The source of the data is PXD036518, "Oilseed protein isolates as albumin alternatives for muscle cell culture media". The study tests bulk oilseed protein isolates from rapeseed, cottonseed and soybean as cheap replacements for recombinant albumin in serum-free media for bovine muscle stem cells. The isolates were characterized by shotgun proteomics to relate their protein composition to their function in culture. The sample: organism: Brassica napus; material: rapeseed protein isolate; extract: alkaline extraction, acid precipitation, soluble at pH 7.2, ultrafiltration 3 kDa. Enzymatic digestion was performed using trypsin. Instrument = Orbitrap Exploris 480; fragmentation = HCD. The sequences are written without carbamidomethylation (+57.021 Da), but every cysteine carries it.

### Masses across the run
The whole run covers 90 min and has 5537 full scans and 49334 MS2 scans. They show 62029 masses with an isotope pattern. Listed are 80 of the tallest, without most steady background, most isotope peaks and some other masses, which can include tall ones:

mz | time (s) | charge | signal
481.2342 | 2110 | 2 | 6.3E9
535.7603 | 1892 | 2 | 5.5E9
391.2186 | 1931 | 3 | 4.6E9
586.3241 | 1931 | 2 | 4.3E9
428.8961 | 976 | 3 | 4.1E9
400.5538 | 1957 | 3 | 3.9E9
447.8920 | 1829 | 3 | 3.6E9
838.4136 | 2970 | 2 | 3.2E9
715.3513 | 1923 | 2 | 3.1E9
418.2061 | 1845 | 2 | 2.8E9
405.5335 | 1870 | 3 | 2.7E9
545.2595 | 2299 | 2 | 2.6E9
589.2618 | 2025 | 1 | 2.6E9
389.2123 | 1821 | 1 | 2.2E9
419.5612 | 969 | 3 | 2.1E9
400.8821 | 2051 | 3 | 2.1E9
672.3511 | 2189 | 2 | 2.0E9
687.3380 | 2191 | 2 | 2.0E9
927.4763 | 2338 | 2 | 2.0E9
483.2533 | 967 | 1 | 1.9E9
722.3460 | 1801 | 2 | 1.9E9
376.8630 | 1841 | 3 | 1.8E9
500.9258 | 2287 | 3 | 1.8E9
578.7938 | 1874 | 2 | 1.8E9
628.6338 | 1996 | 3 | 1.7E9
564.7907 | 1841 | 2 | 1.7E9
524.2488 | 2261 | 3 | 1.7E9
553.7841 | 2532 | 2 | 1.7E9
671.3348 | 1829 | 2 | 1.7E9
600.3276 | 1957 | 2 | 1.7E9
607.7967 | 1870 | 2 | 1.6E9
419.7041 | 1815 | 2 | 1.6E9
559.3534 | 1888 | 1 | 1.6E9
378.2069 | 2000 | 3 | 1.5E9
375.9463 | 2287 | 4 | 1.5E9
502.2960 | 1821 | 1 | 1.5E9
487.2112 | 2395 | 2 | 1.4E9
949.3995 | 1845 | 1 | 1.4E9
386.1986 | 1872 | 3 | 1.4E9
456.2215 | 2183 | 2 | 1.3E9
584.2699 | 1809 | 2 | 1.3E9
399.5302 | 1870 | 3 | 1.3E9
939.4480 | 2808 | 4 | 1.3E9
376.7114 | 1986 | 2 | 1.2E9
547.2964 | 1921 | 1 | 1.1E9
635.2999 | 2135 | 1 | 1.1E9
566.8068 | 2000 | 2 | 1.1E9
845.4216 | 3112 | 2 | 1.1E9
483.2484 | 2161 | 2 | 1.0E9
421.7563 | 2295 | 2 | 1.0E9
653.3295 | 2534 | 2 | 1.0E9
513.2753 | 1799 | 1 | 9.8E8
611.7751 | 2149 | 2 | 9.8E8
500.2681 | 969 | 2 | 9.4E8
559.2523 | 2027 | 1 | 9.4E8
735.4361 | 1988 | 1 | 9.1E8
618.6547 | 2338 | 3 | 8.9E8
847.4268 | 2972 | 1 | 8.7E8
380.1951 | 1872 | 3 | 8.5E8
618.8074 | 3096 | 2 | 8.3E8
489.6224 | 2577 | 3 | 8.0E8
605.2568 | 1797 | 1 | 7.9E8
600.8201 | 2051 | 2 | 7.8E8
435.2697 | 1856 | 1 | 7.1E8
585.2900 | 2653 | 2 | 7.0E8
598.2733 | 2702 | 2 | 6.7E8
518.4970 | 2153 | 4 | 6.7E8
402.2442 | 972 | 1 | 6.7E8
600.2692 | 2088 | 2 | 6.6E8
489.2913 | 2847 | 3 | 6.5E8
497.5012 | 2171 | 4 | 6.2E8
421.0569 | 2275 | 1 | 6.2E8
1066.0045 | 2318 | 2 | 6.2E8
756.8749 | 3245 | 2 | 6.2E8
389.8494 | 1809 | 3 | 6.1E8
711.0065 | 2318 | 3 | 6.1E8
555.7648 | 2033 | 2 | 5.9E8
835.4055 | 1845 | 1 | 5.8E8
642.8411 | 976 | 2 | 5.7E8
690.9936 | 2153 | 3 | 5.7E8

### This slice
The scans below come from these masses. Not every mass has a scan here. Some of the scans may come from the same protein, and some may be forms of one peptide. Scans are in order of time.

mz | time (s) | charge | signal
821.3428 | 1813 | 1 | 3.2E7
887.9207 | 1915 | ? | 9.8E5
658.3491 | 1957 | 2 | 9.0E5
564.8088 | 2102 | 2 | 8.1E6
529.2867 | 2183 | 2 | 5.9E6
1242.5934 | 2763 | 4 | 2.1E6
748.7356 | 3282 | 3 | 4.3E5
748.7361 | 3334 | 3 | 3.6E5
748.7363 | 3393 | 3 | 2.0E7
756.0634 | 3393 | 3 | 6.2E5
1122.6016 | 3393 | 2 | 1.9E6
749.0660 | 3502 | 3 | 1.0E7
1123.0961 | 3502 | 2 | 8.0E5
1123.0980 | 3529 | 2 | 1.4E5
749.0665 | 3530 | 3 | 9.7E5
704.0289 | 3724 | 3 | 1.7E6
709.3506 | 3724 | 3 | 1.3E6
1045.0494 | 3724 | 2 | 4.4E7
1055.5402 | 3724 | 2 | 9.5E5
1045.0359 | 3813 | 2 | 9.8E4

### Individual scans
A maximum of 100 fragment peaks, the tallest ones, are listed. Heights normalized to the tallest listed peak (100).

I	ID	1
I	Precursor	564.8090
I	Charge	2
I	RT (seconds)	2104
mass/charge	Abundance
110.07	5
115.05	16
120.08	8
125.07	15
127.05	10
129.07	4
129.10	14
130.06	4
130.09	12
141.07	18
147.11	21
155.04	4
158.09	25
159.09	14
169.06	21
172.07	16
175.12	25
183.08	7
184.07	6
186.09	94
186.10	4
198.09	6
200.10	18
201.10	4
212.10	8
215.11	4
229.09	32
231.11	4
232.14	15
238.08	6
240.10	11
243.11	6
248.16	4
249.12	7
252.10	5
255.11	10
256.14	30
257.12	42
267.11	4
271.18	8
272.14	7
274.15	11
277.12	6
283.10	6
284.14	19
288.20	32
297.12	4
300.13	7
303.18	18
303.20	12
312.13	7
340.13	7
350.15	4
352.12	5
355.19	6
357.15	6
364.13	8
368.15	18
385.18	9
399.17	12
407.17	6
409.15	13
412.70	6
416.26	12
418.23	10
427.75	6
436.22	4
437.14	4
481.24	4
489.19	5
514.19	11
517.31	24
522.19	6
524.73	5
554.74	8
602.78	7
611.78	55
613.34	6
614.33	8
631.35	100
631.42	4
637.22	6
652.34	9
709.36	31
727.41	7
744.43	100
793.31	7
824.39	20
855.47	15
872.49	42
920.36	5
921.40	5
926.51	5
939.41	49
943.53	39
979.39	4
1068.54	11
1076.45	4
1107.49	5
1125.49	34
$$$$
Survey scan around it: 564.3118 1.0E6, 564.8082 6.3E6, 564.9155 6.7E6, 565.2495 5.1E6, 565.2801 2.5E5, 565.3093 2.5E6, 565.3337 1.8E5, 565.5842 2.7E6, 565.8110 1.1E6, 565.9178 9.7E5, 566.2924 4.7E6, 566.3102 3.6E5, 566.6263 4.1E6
Sequence: ANAQINTLAGR, high, 99%
Protein: Cruciferin (CRUA, P11090) (or a close relative)
What each peak is:
631.35,y6
744.43,y7
186.09,b2
257.12,b3
872.49,y8
943.53,y9
158.09,a2
175.12,y1
517.31,y5
169.06,b2-NH3
303.18,y3
368.15,b4-NH3
200.10,internal AQ
232.14,y2
855.47,y8-NH3
416.26,y4
240.10,b3-NH3
385.18,b4
614.33,y6-NH3
727.41,y7-NH3
427.75,y8-H2O(2+)
613.34,y6-H2O
926.51,y9-NH3
481.24,b5-NH3
129.07,internal AG
215.11,y2-NH3

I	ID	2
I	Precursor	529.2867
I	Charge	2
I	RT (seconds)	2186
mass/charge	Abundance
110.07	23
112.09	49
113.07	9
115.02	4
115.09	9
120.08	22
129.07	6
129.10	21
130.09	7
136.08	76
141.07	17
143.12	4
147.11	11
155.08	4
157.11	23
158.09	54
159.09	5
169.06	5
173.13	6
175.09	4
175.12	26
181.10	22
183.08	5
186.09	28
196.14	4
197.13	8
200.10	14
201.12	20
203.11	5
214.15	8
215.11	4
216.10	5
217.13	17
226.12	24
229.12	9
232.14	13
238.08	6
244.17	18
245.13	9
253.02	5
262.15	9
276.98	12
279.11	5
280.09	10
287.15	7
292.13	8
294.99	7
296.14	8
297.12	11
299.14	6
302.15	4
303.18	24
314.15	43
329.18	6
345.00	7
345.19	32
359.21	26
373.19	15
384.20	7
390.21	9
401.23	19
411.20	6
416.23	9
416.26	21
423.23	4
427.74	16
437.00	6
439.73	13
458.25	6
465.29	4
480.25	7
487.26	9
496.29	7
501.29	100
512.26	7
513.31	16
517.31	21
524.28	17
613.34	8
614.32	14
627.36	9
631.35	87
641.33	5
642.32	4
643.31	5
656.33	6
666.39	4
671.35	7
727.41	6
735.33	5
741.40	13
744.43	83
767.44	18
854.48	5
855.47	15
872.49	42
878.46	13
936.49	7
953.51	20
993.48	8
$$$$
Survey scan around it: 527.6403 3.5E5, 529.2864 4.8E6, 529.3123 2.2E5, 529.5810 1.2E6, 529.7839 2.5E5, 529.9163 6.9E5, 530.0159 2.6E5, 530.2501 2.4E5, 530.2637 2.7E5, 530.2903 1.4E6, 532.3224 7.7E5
Relative to scan 1, this peptide measures about 71.04 Da lighter. Shared peaks include scan 1's y1, y2, y3, y4, y5, y6, y7 and y8. Moved by the same mass: scan 1's b4 to 314.15 (b3 here).
Sequence: NAQINTLAGR, fairly high, 90%
Protein: Cruciferin (CRUA, P11090) (or a close relative)
What each peak is:
631.35,y6
744.43,y7
158.09,a2
112.09,immonium R-NH3
314.15,b3
872.49,y8
186.09,b2
175.12,y1
303.18,y3
157.11,y1-H2O
517.31,y5
416.26,y4
427.74,y8-H2O(2+)
855.47,y8-NH3
614.32,y6-NH3
232.14,y2
297.12,b3-NH3
613.34,y6-H2O
296.14,b3-H2O
329.18,internal INT
727.41,y7-NH3
169.06,b2-NH3
854.48,y8-H2O
215.11,y2-NH3
642.32,b6

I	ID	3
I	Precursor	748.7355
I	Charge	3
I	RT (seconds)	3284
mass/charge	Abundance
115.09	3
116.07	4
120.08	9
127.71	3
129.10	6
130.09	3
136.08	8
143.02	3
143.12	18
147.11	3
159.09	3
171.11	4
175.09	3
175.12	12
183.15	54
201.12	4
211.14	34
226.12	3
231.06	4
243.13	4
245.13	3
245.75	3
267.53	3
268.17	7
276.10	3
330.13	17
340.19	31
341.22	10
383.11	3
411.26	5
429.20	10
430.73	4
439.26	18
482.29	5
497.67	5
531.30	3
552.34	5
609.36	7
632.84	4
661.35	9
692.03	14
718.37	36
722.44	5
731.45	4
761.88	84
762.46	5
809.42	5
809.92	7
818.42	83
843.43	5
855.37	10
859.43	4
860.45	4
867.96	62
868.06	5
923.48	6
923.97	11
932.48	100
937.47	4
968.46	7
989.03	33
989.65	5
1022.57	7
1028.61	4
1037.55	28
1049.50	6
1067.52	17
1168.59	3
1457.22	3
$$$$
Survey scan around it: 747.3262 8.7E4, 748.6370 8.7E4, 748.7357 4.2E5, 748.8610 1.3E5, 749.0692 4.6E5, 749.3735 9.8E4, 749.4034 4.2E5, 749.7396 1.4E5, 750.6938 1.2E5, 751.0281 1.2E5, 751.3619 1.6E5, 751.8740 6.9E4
Sequence: GLPLEVISNGYQISLEEARR, high, 99%
Protein: Cruciferin (CRUA, P11090) (or a close relative)
What each peak is:
932.48,y16(2+)
761.88,y13(2+)
818.42,y14(2+)
867.96,y15(2+)
183.15,internal LP-CO
718.37,y12(2+)
211.14,internal LP
989.03,y17(2+)
340.19,internal PLE
1037.55,y18(2+)
143.12,a2
439.26,internal PLEV
330.13,internal EEA
692.03,y18(3+)
175.12,y1
923.97,y16-NH3(2+)
661.35,y11(2+)
136.08,immonium Y
809.92,y14-NH3(2+)
268.17,b3
609.36,b6
923.48,y16-H2O(2+)
809.42,y14-H2O(2+)
722.44,b7
552.34,internal PLEVI
843.43,y7-NH3
860.45,y7
243.13,internal LE
201.12,internal IS
632.84,y10(2+)
430.73,y7(2+)
171.11,b2
531.30,y4

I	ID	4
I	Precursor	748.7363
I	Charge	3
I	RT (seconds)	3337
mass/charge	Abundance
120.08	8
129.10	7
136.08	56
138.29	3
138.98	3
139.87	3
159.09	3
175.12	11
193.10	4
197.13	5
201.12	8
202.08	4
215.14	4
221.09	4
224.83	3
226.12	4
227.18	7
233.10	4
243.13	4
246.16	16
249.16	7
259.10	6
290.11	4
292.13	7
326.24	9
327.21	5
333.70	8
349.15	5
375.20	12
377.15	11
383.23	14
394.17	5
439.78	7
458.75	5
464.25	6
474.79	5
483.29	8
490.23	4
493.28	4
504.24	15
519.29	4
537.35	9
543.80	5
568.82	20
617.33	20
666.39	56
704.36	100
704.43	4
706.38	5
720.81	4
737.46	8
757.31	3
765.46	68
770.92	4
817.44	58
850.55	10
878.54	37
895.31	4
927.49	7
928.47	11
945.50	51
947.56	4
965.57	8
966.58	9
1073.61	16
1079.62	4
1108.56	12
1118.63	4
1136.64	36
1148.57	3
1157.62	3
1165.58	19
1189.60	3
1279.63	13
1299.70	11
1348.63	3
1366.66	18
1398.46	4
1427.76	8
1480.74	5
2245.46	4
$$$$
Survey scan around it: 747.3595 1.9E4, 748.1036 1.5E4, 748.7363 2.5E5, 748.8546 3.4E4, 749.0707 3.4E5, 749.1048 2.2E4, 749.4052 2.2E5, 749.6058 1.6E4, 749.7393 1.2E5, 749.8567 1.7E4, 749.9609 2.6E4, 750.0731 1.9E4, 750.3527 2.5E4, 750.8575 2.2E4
Sequence: RGLPLEVISNGYQISLEEAR, high, 99%
Protein: Cruciferin (CRUA, P11090) (or a close relative)
What each peak is:
704.36,y6
765.46,b7
817.44,y7
666.39,b6
136.08,immonium Y
945.50,y8
878.54,b8
1136.64,b11
568.82,b11(2+)
617.33,y5
1165.58,y10
1366.66,y12
246.16,y2
504.24,y4
383.23,b7(2+)
1279.63,y11
375.20,y3
1108.56,y9
1299.70,b12
175.12,y1
928.47,y8-NH3
850.55,a8
537.35,b5
966.58,b9+i
965.57,b9
201.12,internal IS
333.70,b6(2+)
483.29,b9(2+)
737.46,a7
1427.76,b13
292.13,internal YQ
927.49,y8-H2O
439.78,b8(2+)
259.10,internal SNG
464.25,y8-H2O(2+)
327.21,b3
349.15,internal GYQ
215.14,internal LE-CO
770.92,b14(2+)
1079.62,b10
947.56,b9-H2O
1118.63,b11-H2O
221.09,internal GY
202.08,internal SN
193.10,internal GY-CO
243.13,internal LE

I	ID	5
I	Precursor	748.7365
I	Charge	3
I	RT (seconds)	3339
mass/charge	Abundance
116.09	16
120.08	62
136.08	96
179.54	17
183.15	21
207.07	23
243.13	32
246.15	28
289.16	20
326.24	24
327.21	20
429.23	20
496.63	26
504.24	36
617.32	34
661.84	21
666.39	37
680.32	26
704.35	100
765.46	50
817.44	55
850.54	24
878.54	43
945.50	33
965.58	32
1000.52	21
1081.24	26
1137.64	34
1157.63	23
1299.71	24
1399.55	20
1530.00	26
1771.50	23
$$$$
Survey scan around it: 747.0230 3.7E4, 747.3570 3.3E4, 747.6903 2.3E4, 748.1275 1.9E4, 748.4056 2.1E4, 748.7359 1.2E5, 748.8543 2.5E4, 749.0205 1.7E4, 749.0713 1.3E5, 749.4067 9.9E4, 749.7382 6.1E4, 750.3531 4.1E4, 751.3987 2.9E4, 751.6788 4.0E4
The same precursor as scan 4 and at about the same time. Shared peaks include scan 4's b9, b12, y2, y4, y5, y6, y7 and y8.
Sequence: RGLPLEVISNGYQISLEEAR, high, 99%
Protein: Cruciferin (CRUA, P11090) (or a close relative)
What each peak is:
704.35,y6
136.08,immonium Y
817.44,y7
765.46,b7
878.54,b8
666.39,b6
504.24,y4
617.32,y5
945.50,y8
243.13,internal LE
965.58,b9
246.15,y2
1299.71,b12
850.54,a8
327.21,b3

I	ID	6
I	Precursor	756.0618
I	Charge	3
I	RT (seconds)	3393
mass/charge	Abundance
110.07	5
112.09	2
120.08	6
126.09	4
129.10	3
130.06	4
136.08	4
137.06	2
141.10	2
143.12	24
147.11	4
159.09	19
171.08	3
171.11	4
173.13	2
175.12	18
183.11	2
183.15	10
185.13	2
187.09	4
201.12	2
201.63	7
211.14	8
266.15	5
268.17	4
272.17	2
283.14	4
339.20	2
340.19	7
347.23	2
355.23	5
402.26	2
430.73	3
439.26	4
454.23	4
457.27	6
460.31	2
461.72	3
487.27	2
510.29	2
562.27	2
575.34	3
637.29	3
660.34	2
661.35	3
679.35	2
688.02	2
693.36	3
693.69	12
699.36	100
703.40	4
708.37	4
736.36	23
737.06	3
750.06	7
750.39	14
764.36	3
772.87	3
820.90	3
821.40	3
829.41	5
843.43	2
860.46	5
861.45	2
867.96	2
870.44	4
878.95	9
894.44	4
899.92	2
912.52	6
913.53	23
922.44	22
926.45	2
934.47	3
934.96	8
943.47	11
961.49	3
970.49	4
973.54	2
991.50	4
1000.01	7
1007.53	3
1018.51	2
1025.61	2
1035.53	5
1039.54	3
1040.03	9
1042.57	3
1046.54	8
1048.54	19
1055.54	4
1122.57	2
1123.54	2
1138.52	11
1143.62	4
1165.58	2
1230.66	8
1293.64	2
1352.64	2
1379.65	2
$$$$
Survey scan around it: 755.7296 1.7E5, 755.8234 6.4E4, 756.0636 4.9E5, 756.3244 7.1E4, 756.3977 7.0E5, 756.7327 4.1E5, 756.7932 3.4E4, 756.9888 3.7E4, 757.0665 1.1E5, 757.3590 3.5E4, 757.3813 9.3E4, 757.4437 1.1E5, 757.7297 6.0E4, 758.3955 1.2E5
Sequence: unknown

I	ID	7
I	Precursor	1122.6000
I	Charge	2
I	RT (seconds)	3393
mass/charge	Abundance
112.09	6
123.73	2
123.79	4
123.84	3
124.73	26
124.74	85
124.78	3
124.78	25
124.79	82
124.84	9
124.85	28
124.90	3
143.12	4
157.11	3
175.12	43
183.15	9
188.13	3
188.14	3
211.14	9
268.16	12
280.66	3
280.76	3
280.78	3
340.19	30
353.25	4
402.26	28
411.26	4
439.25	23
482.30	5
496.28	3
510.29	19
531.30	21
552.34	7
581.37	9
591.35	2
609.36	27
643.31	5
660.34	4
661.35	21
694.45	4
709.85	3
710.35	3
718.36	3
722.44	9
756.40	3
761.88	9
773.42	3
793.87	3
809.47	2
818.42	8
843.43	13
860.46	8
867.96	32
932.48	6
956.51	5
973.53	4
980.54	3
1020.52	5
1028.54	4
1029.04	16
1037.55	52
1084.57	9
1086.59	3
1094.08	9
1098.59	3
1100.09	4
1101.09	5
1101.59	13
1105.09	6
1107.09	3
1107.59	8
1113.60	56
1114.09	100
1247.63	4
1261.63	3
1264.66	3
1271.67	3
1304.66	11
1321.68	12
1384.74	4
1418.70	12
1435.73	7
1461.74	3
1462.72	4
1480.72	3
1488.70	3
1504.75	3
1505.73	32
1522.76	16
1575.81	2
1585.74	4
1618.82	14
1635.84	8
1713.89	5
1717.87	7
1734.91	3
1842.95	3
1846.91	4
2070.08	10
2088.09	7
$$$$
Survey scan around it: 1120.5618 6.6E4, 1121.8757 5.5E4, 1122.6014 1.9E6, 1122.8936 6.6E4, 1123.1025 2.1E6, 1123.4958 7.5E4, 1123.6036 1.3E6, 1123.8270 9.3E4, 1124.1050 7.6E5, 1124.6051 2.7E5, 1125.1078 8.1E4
Same neutral mass as scan 3, at another charge, but 2 min later. The peaks in common include that scan's y7, y11(2+), y12(2+), y13(2+), y14(2+), y15(2+), y16(2+) and y18(2+).
Sequence: GLPLEVISNGYQISLEEARR, high, 99%
Protein: Cruciferin (CRUA, P11090) (or a close relative)
What each peak is:
1114.09,precursor-NH3(2+)
1113.60,precursor-H2O(2+)
1037.55,y18(2+)
175.12,y1
1505.73,y13-NH3
867.96,y15(2+)
340.19,internal PLE
402.26,y3
609.36,b6
439.25,internal PLEV
531.30,y4
661.35,y11(2+)
510.29,b5
1029.04,y18-NH3(2+)
1522.76,y13
1618.82,y14-NH3
843.43,y7-NH3
1101.59,y9
1321.68,y11
268.16,b3
1418.70,y12-NH3
1304.66,y11-NH3
2070.08,b19
581.37,a6
183.15,internal LP-CO
722.44,b7
761.88,y13(2+)
1084.57,y9-NH3
211.14,internal LP
1635.84,y14
860.46,y7
818.42,y14(2+)
1717.87,y15-NH3
552.34,internal PLEVI
1435.73,y12
112.09,immonium R-NH3
932.48,y16(2+)
482.30,a5
1713.89,b16
956.51,y8-NH3
643.31,y5-NH3
1846.91,y16-NH3
660.34,y5
973.53,y8
143.12,a2
1028.54,y18-H2O(2+)
694.45,a7
1247.63,y10-NH3
1384.74,b13
756.40,y6-NH3
1734.91,y15
157.11,y1-H2O
773.42,y6
718.36,y12(2+)
1271.67,b12
1264.66,y10
710.35,y12-NH3(2+)+i
980.54,b10
1842.95,b17
1504.75,y13-H2O
709.85,y12-NH3(2+)
591.35,b6-H2O
809.47,b8

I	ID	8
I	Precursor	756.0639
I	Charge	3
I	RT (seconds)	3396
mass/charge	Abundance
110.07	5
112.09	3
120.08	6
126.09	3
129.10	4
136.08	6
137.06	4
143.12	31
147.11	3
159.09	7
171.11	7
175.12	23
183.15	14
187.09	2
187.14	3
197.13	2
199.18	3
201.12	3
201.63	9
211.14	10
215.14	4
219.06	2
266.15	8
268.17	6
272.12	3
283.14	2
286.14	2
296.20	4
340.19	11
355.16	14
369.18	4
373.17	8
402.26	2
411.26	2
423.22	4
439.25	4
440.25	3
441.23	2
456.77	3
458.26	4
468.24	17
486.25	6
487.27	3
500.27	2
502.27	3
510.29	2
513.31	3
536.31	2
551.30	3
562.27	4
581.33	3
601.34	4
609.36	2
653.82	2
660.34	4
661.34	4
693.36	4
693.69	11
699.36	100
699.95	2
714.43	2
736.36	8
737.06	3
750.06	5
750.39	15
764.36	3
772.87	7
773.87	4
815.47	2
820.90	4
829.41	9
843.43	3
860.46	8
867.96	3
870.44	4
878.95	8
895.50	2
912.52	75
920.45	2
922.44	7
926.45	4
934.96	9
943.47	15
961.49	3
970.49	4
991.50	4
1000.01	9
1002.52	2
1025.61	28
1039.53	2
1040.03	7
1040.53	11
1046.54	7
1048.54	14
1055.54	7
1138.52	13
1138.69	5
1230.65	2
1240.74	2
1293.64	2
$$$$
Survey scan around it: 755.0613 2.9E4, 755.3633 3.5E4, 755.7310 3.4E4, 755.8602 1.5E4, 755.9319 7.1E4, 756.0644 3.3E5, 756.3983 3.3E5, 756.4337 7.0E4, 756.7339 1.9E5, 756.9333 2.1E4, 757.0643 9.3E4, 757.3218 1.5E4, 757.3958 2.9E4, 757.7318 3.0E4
Sequence: no confident match

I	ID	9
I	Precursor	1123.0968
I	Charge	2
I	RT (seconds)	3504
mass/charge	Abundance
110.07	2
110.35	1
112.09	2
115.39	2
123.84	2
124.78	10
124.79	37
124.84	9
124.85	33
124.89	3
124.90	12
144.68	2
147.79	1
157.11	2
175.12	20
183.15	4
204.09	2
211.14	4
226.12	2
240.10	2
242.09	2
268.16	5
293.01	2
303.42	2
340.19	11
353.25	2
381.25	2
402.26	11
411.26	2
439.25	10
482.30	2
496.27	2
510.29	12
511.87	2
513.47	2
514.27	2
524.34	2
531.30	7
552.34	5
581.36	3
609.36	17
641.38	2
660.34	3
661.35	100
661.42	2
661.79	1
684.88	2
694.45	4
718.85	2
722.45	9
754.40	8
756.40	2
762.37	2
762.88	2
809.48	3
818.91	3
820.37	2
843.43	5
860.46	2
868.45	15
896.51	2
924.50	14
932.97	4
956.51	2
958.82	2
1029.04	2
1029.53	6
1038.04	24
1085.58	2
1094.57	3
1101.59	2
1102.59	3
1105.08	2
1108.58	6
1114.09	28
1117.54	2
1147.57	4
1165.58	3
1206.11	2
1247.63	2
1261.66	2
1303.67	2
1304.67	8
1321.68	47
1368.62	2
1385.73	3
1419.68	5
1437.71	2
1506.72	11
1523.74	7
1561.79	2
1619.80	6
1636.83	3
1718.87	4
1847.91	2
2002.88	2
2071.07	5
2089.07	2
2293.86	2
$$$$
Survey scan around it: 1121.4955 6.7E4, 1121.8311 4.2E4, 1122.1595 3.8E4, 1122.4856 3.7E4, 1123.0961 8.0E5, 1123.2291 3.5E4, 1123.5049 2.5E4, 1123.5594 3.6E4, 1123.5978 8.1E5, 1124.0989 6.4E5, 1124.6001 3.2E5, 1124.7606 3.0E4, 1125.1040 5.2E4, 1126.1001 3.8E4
Compared with scan 7, the neutral mass is about 0.99 Da heavier. Shared peaks include scan 7's y1, y3, y4, y5, y7, y9, y11 and y11(2+). Shifted by that mass, divided by the ion's charge: scan 7's b13 to 1385.73, b19 to 2071.07, y12(2+) to 718.85, y13 to 1523.74, y13(2+) to 762.37.
Sequence: GLPLEVISN(deam)GYQISLEEARR, high, 99%
Protein: Cruciferin (CRUA, P11090) (or a close relative)
What each peak is:
661.35,y11(2+)
1321.68,y11
1114.09,precursor-H2O(2+)
1038.04,y18(2+)
175.12,y1
609.36,b6
868.45,y15(2+)
924.50,b9
510.29,b5
1506.72,y13-NH3
340.19,internal PLE
402.26,y3
439.25,internal PLEV
722.45,b7
1304.67,y11-NH3
531.30,y4
1523.74,y13
1619.80,y14-NH3
1029.53,y18-NH3(2+)
843.43,y7-NH3
1419.68,y12-NH3
552.34,internal PLEVI
268.16,b3
2071.07,b19
694.45,a7
211.14,internal LP
932.97,y16(2+)
1718.87,y15-NH3
183.15,internal LP-CO
581.36,a6
809.48,b8
1636.83,y14
818.91,y14(2+)
1385.73,b13
660.34,y5
860.46,y7
112.09,immonium R-NH3
762.88,y13(2+)+i
1029.04,y18-H2O(2+)
1085.58,y19-H2O(2+)
718.85,y12(2+)
1847.91,y16-NH3
896.51,a9
1247.63,y10-NH3
157.11,y1-H2O
381.25,b4
956.51,y8-NH3
1303.67,y11-H2O
514.27,y4-NH3
353.25,a4
1101.59,y9
756.40,y6-NH3
762.37,y13(2+)

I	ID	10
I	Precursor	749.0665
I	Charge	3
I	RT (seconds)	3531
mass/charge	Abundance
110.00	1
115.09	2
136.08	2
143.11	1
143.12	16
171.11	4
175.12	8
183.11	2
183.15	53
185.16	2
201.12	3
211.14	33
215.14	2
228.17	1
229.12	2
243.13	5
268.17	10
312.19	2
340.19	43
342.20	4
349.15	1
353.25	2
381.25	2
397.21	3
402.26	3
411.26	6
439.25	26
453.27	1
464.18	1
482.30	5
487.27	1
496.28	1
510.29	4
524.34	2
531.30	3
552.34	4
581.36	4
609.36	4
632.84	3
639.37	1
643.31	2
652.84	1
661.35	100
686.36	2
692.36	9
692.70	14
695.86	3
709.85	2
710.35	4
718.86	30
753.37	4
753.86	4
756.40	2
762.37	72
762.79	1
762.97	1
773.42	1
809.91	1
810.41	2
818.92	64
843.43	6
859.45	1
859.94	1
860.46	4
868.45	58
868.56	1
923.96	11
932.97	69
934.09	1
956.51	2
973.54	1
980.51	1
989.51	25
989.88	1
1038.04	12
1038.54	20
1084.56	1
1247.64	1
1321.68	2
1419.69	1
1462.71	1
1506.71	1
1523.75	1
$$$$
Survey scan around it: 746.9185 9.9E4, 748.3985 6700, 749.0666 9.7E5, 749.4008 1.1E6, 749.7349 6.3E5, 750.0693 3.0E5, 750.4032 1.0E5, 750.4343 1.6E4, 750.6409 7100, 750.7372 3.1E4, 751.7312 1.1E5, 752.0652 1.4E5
The same neutral mass as scan 9, in a different charge state and at about the same time. The peaks in common include that scan's y11(2+), y12(2+), y13, y13(2+), y14(2+), y15(2+), y16(2+) and y18(2+).
Sequence: GLPLEVISN(deam)GYQISLEEARR, high, 99%
Protein: Cruciferin (CRUA, P11090) (or a close relative)
What each peak is:
661.35,y11(2+)
762.37,y13(2+)
932.97,y16(2+)
818.92,y14(2+)
868.45,y15(2+)
183.15,internal LP-CO
340.19,internal PLE
211.14,internal LP
718.86,y12(2+)
439.25,internal PLEV
989.51,y17(2+)
1038.54,y18(2+)+i
143.12,a2
692.70,y18(3+)+i
1038.04,y18(2+)
923.96,y16-H2O(2+)
268.17,b3
692.36,y18(3+)
175.12,y1
843.43,y7-NH3
482.30,a5
243.13,internal LE
753.86,y13-NH3(2+)
510.29,b5
552.34,internal PLEVI
342.20,internal LEV
609.36,b6
860.46,y7
581.36,a6
753.37,y13-H2O(2+)
710.35,y12-H2O(2+)+i
171.11,b2
632.84,y10(2+)
201.12,internal IS
531.30,y4
402.26,y3
381.25,b4
810.41,y14-NH3(2+)
756.40,y6-NH3
709.85,y12-H2O(2+)
956.51,y8-NH3
215.14,internal LE-CO
1321.68,y11
136.08,immonium Y
183.11,internal IS-H2O
353.25,a4
229.12,internal EV
643.31,y5-NH3
1419.69,y12-NH3
973.54,y8
349.15,internal GYQ
809.91,y14-H2O(2+)
652.84,y11-NH3(2+)
487.27,y8(2+)
773.42,y6
859.94,y15-NH3(2+)
639.37,internal PLEVIS
980.51,y17-H2O(2+)
1523.75,y13
1084.56,y9-NH3
1506.71,y13-NH3
453.27,internal LPLE
1247.64,y10-NH3
464.18,internal N(deam)GYQ
859.45,y15-H2O(2+)

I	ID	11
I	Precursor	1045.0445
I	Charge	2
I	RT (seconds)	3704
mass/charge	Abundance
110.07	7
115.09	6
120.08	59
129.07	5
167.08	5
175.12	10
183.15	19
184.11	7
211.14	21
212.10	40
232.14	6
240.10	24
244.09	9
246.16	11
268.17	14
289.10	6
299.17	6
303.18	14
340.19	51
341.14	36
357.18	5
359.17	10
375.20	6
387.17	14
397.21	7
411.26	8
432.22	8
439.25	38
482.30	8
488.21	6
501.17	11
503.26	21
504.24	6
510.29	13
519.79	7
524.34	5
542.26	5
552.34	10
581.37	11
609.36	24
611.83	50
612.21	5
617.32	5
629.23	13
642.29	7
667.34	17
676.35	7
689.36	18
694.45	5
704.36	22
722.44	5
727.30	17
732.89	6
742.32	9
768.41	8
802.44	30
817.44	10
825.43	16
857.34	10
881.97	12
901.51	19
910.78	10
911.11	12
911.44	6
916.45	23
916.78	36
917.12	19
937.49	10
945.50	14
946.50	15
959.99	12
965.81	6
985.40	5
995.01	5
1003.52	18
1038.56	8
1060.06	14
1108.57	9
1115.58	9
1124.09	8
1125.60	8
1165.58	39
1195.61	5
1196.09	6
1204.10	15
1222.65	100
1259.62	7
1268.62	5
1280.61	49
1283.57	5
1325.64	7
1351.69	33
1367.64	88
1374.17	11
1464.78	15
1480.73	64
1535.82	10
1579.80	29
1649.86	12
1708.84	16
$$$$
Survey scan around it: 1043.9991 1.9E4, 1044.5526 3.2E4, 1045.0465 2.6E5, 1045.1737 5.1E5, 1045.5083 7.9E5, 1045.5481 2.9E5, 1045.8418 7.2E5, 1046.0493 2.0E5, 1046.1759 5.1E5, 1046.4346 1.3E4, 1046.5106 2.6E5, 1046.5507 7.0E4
Against scan 10, the neutral mass is about 156.10 Da lighter. Recurring here: that scan's b3, b5, b6 and y1. Shifted by that mass: scan 10's y3 to 246.16 (y2 here), y4 to 375.20 (y3 here), y6 to 617.32 (y5 here), y7 to 704.36 (y6 here), y8 to 817.44 (y7 here).
Sequence: GLPLEVISN(deam)GYQISLEEAR, high, 99%
Protein: Cruciferin (CRUA, P11090) (or a close relative)
What each peak is:
1367.64,y12
1480.73,y13
340.19,internal PLE
1280.61,y11
1165.58,y10
439.25,internal PLEV
1579.80,y14
609.36,b6
704.36,y6
1708.84,y15
946.50,y8+i
945.50,y8
268.17,b3
510.29,b5
959.99,y17(2+)
581.37,a6
246.16,y2
175.12,y1
552.34,internal PLEVI
817.44,y7
1108.57,y9
482.30,a5
375.20,y3
504.24,y4
617.32,y5
722.44,b7
694.45,a7

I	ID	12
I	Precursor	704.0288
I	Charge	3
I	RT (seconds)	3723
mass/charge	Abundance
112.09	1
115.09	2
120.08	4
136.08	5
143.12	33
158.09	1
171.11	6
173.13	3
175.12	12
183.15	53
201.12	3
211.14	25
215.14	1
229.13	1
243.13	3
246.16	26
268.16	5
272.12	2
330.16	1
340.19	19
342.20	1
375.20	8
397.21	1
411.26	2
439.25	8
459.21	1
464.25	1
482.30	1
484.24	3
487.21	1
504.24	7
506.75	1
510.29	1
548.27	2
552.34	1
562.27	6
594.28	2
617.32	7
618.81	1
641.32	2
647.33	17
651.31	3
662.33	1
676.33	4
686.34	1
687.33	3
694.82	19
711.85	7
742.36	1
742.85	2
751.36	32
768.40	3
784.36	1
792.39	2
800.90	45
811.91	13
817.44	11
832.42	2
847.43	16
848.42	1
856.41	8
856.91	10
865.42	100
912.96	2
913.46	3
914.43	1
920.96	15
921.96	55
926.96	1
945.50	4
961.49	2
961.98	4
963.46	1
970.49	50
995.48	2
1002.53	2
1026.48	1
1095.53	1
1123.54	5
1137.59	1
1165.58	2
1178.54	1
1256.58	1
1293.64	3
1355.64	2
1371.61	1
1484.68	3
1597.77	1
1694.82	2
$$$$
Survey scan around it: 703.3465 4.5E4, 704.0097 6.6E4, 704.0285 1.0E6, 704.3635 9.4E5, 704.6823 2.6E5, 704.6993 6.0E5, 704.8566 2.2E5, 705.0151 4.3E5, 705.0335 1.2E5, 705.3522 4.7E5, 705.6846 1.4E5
Sequence: unassigned

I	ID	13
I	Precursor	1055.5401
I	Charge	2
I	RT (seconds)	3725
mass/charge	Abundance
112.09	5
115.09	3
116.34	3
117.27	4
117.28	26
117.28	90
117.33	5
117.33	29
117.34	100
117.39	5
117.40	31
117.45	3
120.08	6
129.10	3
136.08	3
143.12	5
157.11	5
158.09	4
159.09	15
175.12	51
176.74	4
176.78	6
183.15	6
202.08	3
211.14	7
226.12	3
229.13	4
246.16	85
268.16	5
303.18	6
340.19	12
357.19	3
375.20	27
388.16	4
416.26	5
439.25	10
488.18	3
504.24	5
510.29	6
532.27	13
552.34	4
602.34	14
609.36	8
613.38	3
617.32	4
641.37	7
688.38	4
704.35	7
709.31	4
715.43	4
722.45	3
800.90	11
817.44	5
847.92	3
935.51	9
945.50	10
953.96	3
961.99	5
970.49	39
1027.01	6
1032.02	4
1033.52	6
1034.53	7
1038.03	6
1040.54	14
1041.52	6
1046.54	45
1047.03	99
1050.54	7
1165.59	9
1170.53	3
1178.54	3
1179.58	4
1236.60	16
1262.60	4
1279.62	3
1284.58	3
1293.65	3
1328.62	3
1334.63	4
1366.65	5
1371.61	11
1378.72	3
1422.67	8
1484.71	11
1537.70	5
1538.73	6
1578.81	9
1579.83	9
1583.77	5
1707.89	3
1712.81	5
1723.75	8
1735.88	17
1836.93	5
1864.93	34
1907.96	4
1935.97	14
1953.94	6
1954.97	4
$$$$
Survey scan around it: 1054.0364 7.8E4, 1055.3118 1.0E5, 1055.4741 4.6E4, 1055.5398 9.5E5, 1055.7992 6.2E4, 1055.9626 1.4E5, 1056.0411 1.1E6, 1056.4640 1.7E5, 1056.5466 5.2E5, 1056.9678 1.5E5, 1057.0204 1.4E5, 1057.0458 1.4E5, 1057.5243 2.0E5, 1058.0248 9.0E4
Relative to scan 11, this peptide measures about 20.99 Da heavier. Shared peaks include scan 11's b3, y1, y2, y3, y4, y5, y6 and y7. Shifted by that mass, divided by the ion's charge: that scan's y17(2+) to 970.49.
Sequence: GLPLEVISNGYQISLEEAR with a sodium ion in place of a proton (+21.982 Da); the site is not settled, fairly high, 90%
Protein: Cruciferin (CRUA, P11090) (or a close relative)
What each peak is:
1047.03,precursor-NH3(2+)
246.16,y2
175.12,y1
1046.54,precursor-H2O(2+)
970.49,y17(2+)
1864.93,b17
375.20,y3
1735.88,b16
1935.97,b18
532.27,b5
945.50,b9
1165.59,b11
1578.81,y14
704.35,y6
211.14,internal LP
183.15,internal LP-CO
143.12,a2
961.99,y17-NH3(2+)
112.09,immonium R-NH3
157.11,y1-H2O
504.24,y4
1366.65,y12
817.44,y7
268.16,b3
1836.93,a17
1712.81,y15-NH3
1262.60,y11-NH3
1907.96,a18
617.32,y5
158.09,y1-NH3
229.13,y2-NH3
1293.65,b12
1279.62,y11
202.08,internal SN
1707.89,a16
357.19,y3-H2O
136.08,immonium Y

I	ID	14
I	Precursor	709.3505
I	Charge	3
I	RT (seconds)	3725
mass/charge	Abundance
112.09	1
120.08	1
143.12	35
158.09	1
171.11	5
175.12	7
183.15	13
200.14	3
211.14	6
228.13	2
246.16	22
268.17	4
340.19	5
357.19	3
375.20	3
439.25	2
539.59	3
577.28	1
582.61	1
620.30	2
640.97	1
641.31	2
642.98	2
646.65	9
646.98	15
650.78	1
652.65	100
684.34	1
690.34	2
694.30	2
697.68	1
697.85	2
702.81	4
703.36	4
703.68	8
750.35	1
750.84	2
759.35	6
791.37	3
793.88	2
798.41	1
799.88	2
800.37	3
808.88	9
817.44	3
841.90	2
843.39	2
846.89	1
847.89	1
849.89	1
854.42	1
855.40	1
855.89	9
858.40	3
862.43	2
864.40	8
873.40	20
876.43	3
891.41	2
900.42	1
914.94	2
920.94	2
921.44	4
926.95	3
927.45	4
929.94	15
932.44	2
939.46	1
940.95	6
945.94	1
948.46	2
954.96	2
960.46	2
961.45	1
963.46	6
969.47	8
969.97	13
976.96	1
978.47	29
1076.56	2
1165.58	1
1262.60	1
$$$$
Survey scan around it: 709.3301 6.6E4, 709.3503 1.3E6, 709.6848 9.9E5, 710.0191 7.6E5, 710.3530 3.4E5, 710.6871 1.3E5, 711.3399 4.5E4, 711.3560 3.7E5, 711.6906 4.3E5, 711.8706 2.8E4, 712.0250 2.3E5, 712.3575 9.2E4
Sequence: unidentified

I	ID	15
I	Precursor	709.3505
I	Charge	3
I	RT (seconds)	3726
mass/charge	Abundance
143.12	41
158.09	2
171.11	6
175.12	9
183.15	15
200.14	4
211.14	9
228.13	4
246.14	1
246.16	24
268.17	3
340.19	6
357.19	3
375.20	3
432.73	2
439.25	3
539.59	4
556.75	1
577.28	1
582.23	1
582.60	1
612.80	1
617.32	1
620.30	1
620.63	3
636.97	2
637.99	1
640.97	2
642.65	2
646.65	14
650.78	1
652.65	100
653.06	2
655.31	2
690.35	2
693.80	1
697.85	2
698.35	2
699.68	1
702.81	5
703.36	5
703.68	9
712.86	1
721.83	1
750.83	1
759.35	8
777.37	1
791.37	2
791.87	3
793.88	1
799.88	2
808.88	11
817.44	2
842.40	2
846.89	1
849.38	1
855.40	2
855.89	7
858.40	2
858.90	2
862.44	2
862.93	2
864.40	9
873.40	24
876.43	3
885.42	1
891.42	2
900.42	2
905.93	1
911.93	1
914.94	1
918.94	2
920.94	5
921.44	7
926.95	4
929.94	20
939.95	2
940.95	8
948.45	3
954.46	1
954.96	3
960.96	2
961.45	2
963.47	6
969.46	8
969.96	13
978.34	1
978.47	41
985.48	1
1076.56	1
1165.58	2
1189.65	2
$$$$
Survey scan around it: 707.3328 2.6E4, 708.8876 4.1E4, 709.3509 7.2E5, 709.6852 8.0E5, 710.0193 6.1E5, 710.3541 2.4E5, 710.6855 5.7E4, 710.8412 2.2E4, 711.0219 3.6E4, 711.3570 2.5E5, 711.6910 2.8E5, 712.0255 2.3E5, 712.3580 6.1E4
Sequence: unassigned

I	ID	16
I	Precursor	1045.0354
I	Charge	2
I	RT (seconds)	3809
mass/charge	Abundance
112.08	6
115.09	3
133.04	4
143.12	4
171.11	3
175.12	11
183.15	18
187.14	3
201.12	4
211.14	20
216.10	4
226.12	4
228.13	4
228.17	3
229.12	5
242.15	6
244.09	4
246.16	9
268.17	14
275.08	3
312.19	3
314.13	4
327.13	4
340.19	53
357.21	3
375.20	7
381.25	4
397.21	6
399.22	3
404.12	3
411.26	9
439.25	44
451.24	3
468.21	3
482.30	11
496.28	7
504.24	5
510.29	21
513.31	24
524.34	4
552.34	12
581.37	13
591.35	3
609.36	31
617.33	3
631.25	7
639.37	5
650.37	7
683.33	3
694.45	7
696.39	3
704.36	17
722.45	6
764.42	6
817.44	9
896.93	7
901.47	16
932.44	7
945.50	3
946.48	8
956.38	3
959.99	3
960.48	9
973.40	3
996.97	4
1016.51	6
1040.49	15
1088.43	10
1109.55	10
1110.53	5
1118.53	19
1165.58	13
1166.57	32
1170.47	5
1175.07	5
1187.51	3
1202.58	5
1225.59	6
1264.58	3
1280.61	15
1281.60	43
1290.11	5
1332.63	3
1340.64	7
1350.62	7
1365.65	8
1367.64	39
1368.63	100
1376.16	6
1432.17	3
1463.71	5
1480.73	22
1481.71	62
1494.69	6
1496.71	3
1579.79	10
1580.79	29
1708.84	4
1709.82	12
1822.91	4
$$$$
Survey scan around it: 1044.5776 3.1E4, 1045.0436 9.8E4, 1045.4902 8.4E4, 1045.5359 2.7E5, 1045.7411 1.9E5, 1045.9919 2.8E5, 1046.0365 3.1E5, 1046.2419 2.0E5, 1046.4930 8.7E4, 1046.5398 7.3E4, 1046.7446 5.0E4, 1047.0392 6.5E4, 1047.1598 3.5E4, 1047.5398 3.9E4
Same precursor as scan 11, but 2 min later. A modification may sit on another residue here, which would move the fragments between the two sites. Shared peaks include that scan's y6, y7, y11, y12, y13, y14, y15 and y17(2+).
Sequence: GLPLEVISNGYQ(deam)ISLEEAR, fairly high, 85%
Protein: Cruciferin (CRUA, P11090) (or a close relative)
What each peak is:
340.19,internal PLE
439.25,internal PLEV
1367.64,y12
1166.57,y10
609.36,b6
1480.73,y13
510.29,b5
704.36,y6
1280.61,y11
268.17,b3
581.37,a6
552.34,internal PLEVI
175.12,y1
482.30,a5
1579.79,y14
1109.55,y9
817.44,y7
246.16,y2
946.48,y8
694.45,a7
1350.62,y12-NH3
375.20,y3
722.45,b7
504.24,y4
639.37,internal PLEVIS
1463.71,y13-NH3
381.25,b4
143.12,a2
1708.84,y15
171.11,b2
591.35,b6-H2O
959.99,y17(2+)
617.33,y5

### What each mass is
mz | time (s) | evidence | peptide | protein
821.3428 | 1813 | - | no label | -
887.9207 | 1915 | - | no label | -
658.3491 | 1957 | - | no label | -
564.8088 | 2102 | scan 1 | ANAQINTLAGR | CRUA (or a close relative)
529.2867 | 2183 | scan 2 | NAQINTLAGR | CRUA (or a close relative)
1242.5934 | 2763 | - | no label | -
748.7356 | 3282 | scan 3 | GLPLEVISNGYQISLEEARR | CRUA (or a close relative)
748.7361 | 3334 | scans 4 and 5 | RGLPLEVISNGYQISLEEAR | CRUA (or a close relative)
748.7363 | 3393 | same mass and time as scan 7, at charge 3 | GLPLEVISNGYQISLEEARR | CRUA (or a close relative)
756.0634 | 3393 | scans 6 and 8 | no label | -
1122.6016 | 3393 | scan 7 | GLPLEVISNGYQISLEEARR | CRUA (or a close relative)
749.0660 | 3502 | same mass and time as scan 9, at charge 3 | GLPLEVISN(deam)GYQISLEEARR | CRUA (or a close relative)
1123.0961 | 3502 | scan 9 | GLPLEVISN(deam)GYQISLEEARR | CRUA (or a close relative)
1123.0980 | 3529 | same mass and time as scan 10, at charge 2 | GLPLEVISN(deam)GYQISLEEARR | CRUA (or a close relative)
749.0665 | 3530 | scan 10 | GLPLEVISN(deam)GYQISLEEARR | CRUA (or a close relative)
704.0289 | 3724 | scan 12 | no label | -
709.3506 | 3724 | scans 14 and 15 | no label | -
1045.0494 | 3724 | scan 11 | GLPLEVISN(deam)GYQISLEEAR | CRUA (or a close relative)
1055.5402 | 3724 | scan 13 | GLPLEVISNGYQISLEEAR and a sodium ion in place of a proton (+21.982 Da), position not fixed by the fragments | CRUA (or a close relative)
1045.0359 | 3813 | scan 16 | GLPLEVISNGYQ(deam)ISLEEAR | CRUA (or a close relative)

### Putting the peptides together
- Scans 1, 2, 3, 4, 5, 7, 9, 10, 11, 13 and 16: 5 peptides of Cruciferin (CRUA, P11090). These scans cover residues 426-436 and 441-461 of its 488 residues. Each could also come from a close relative.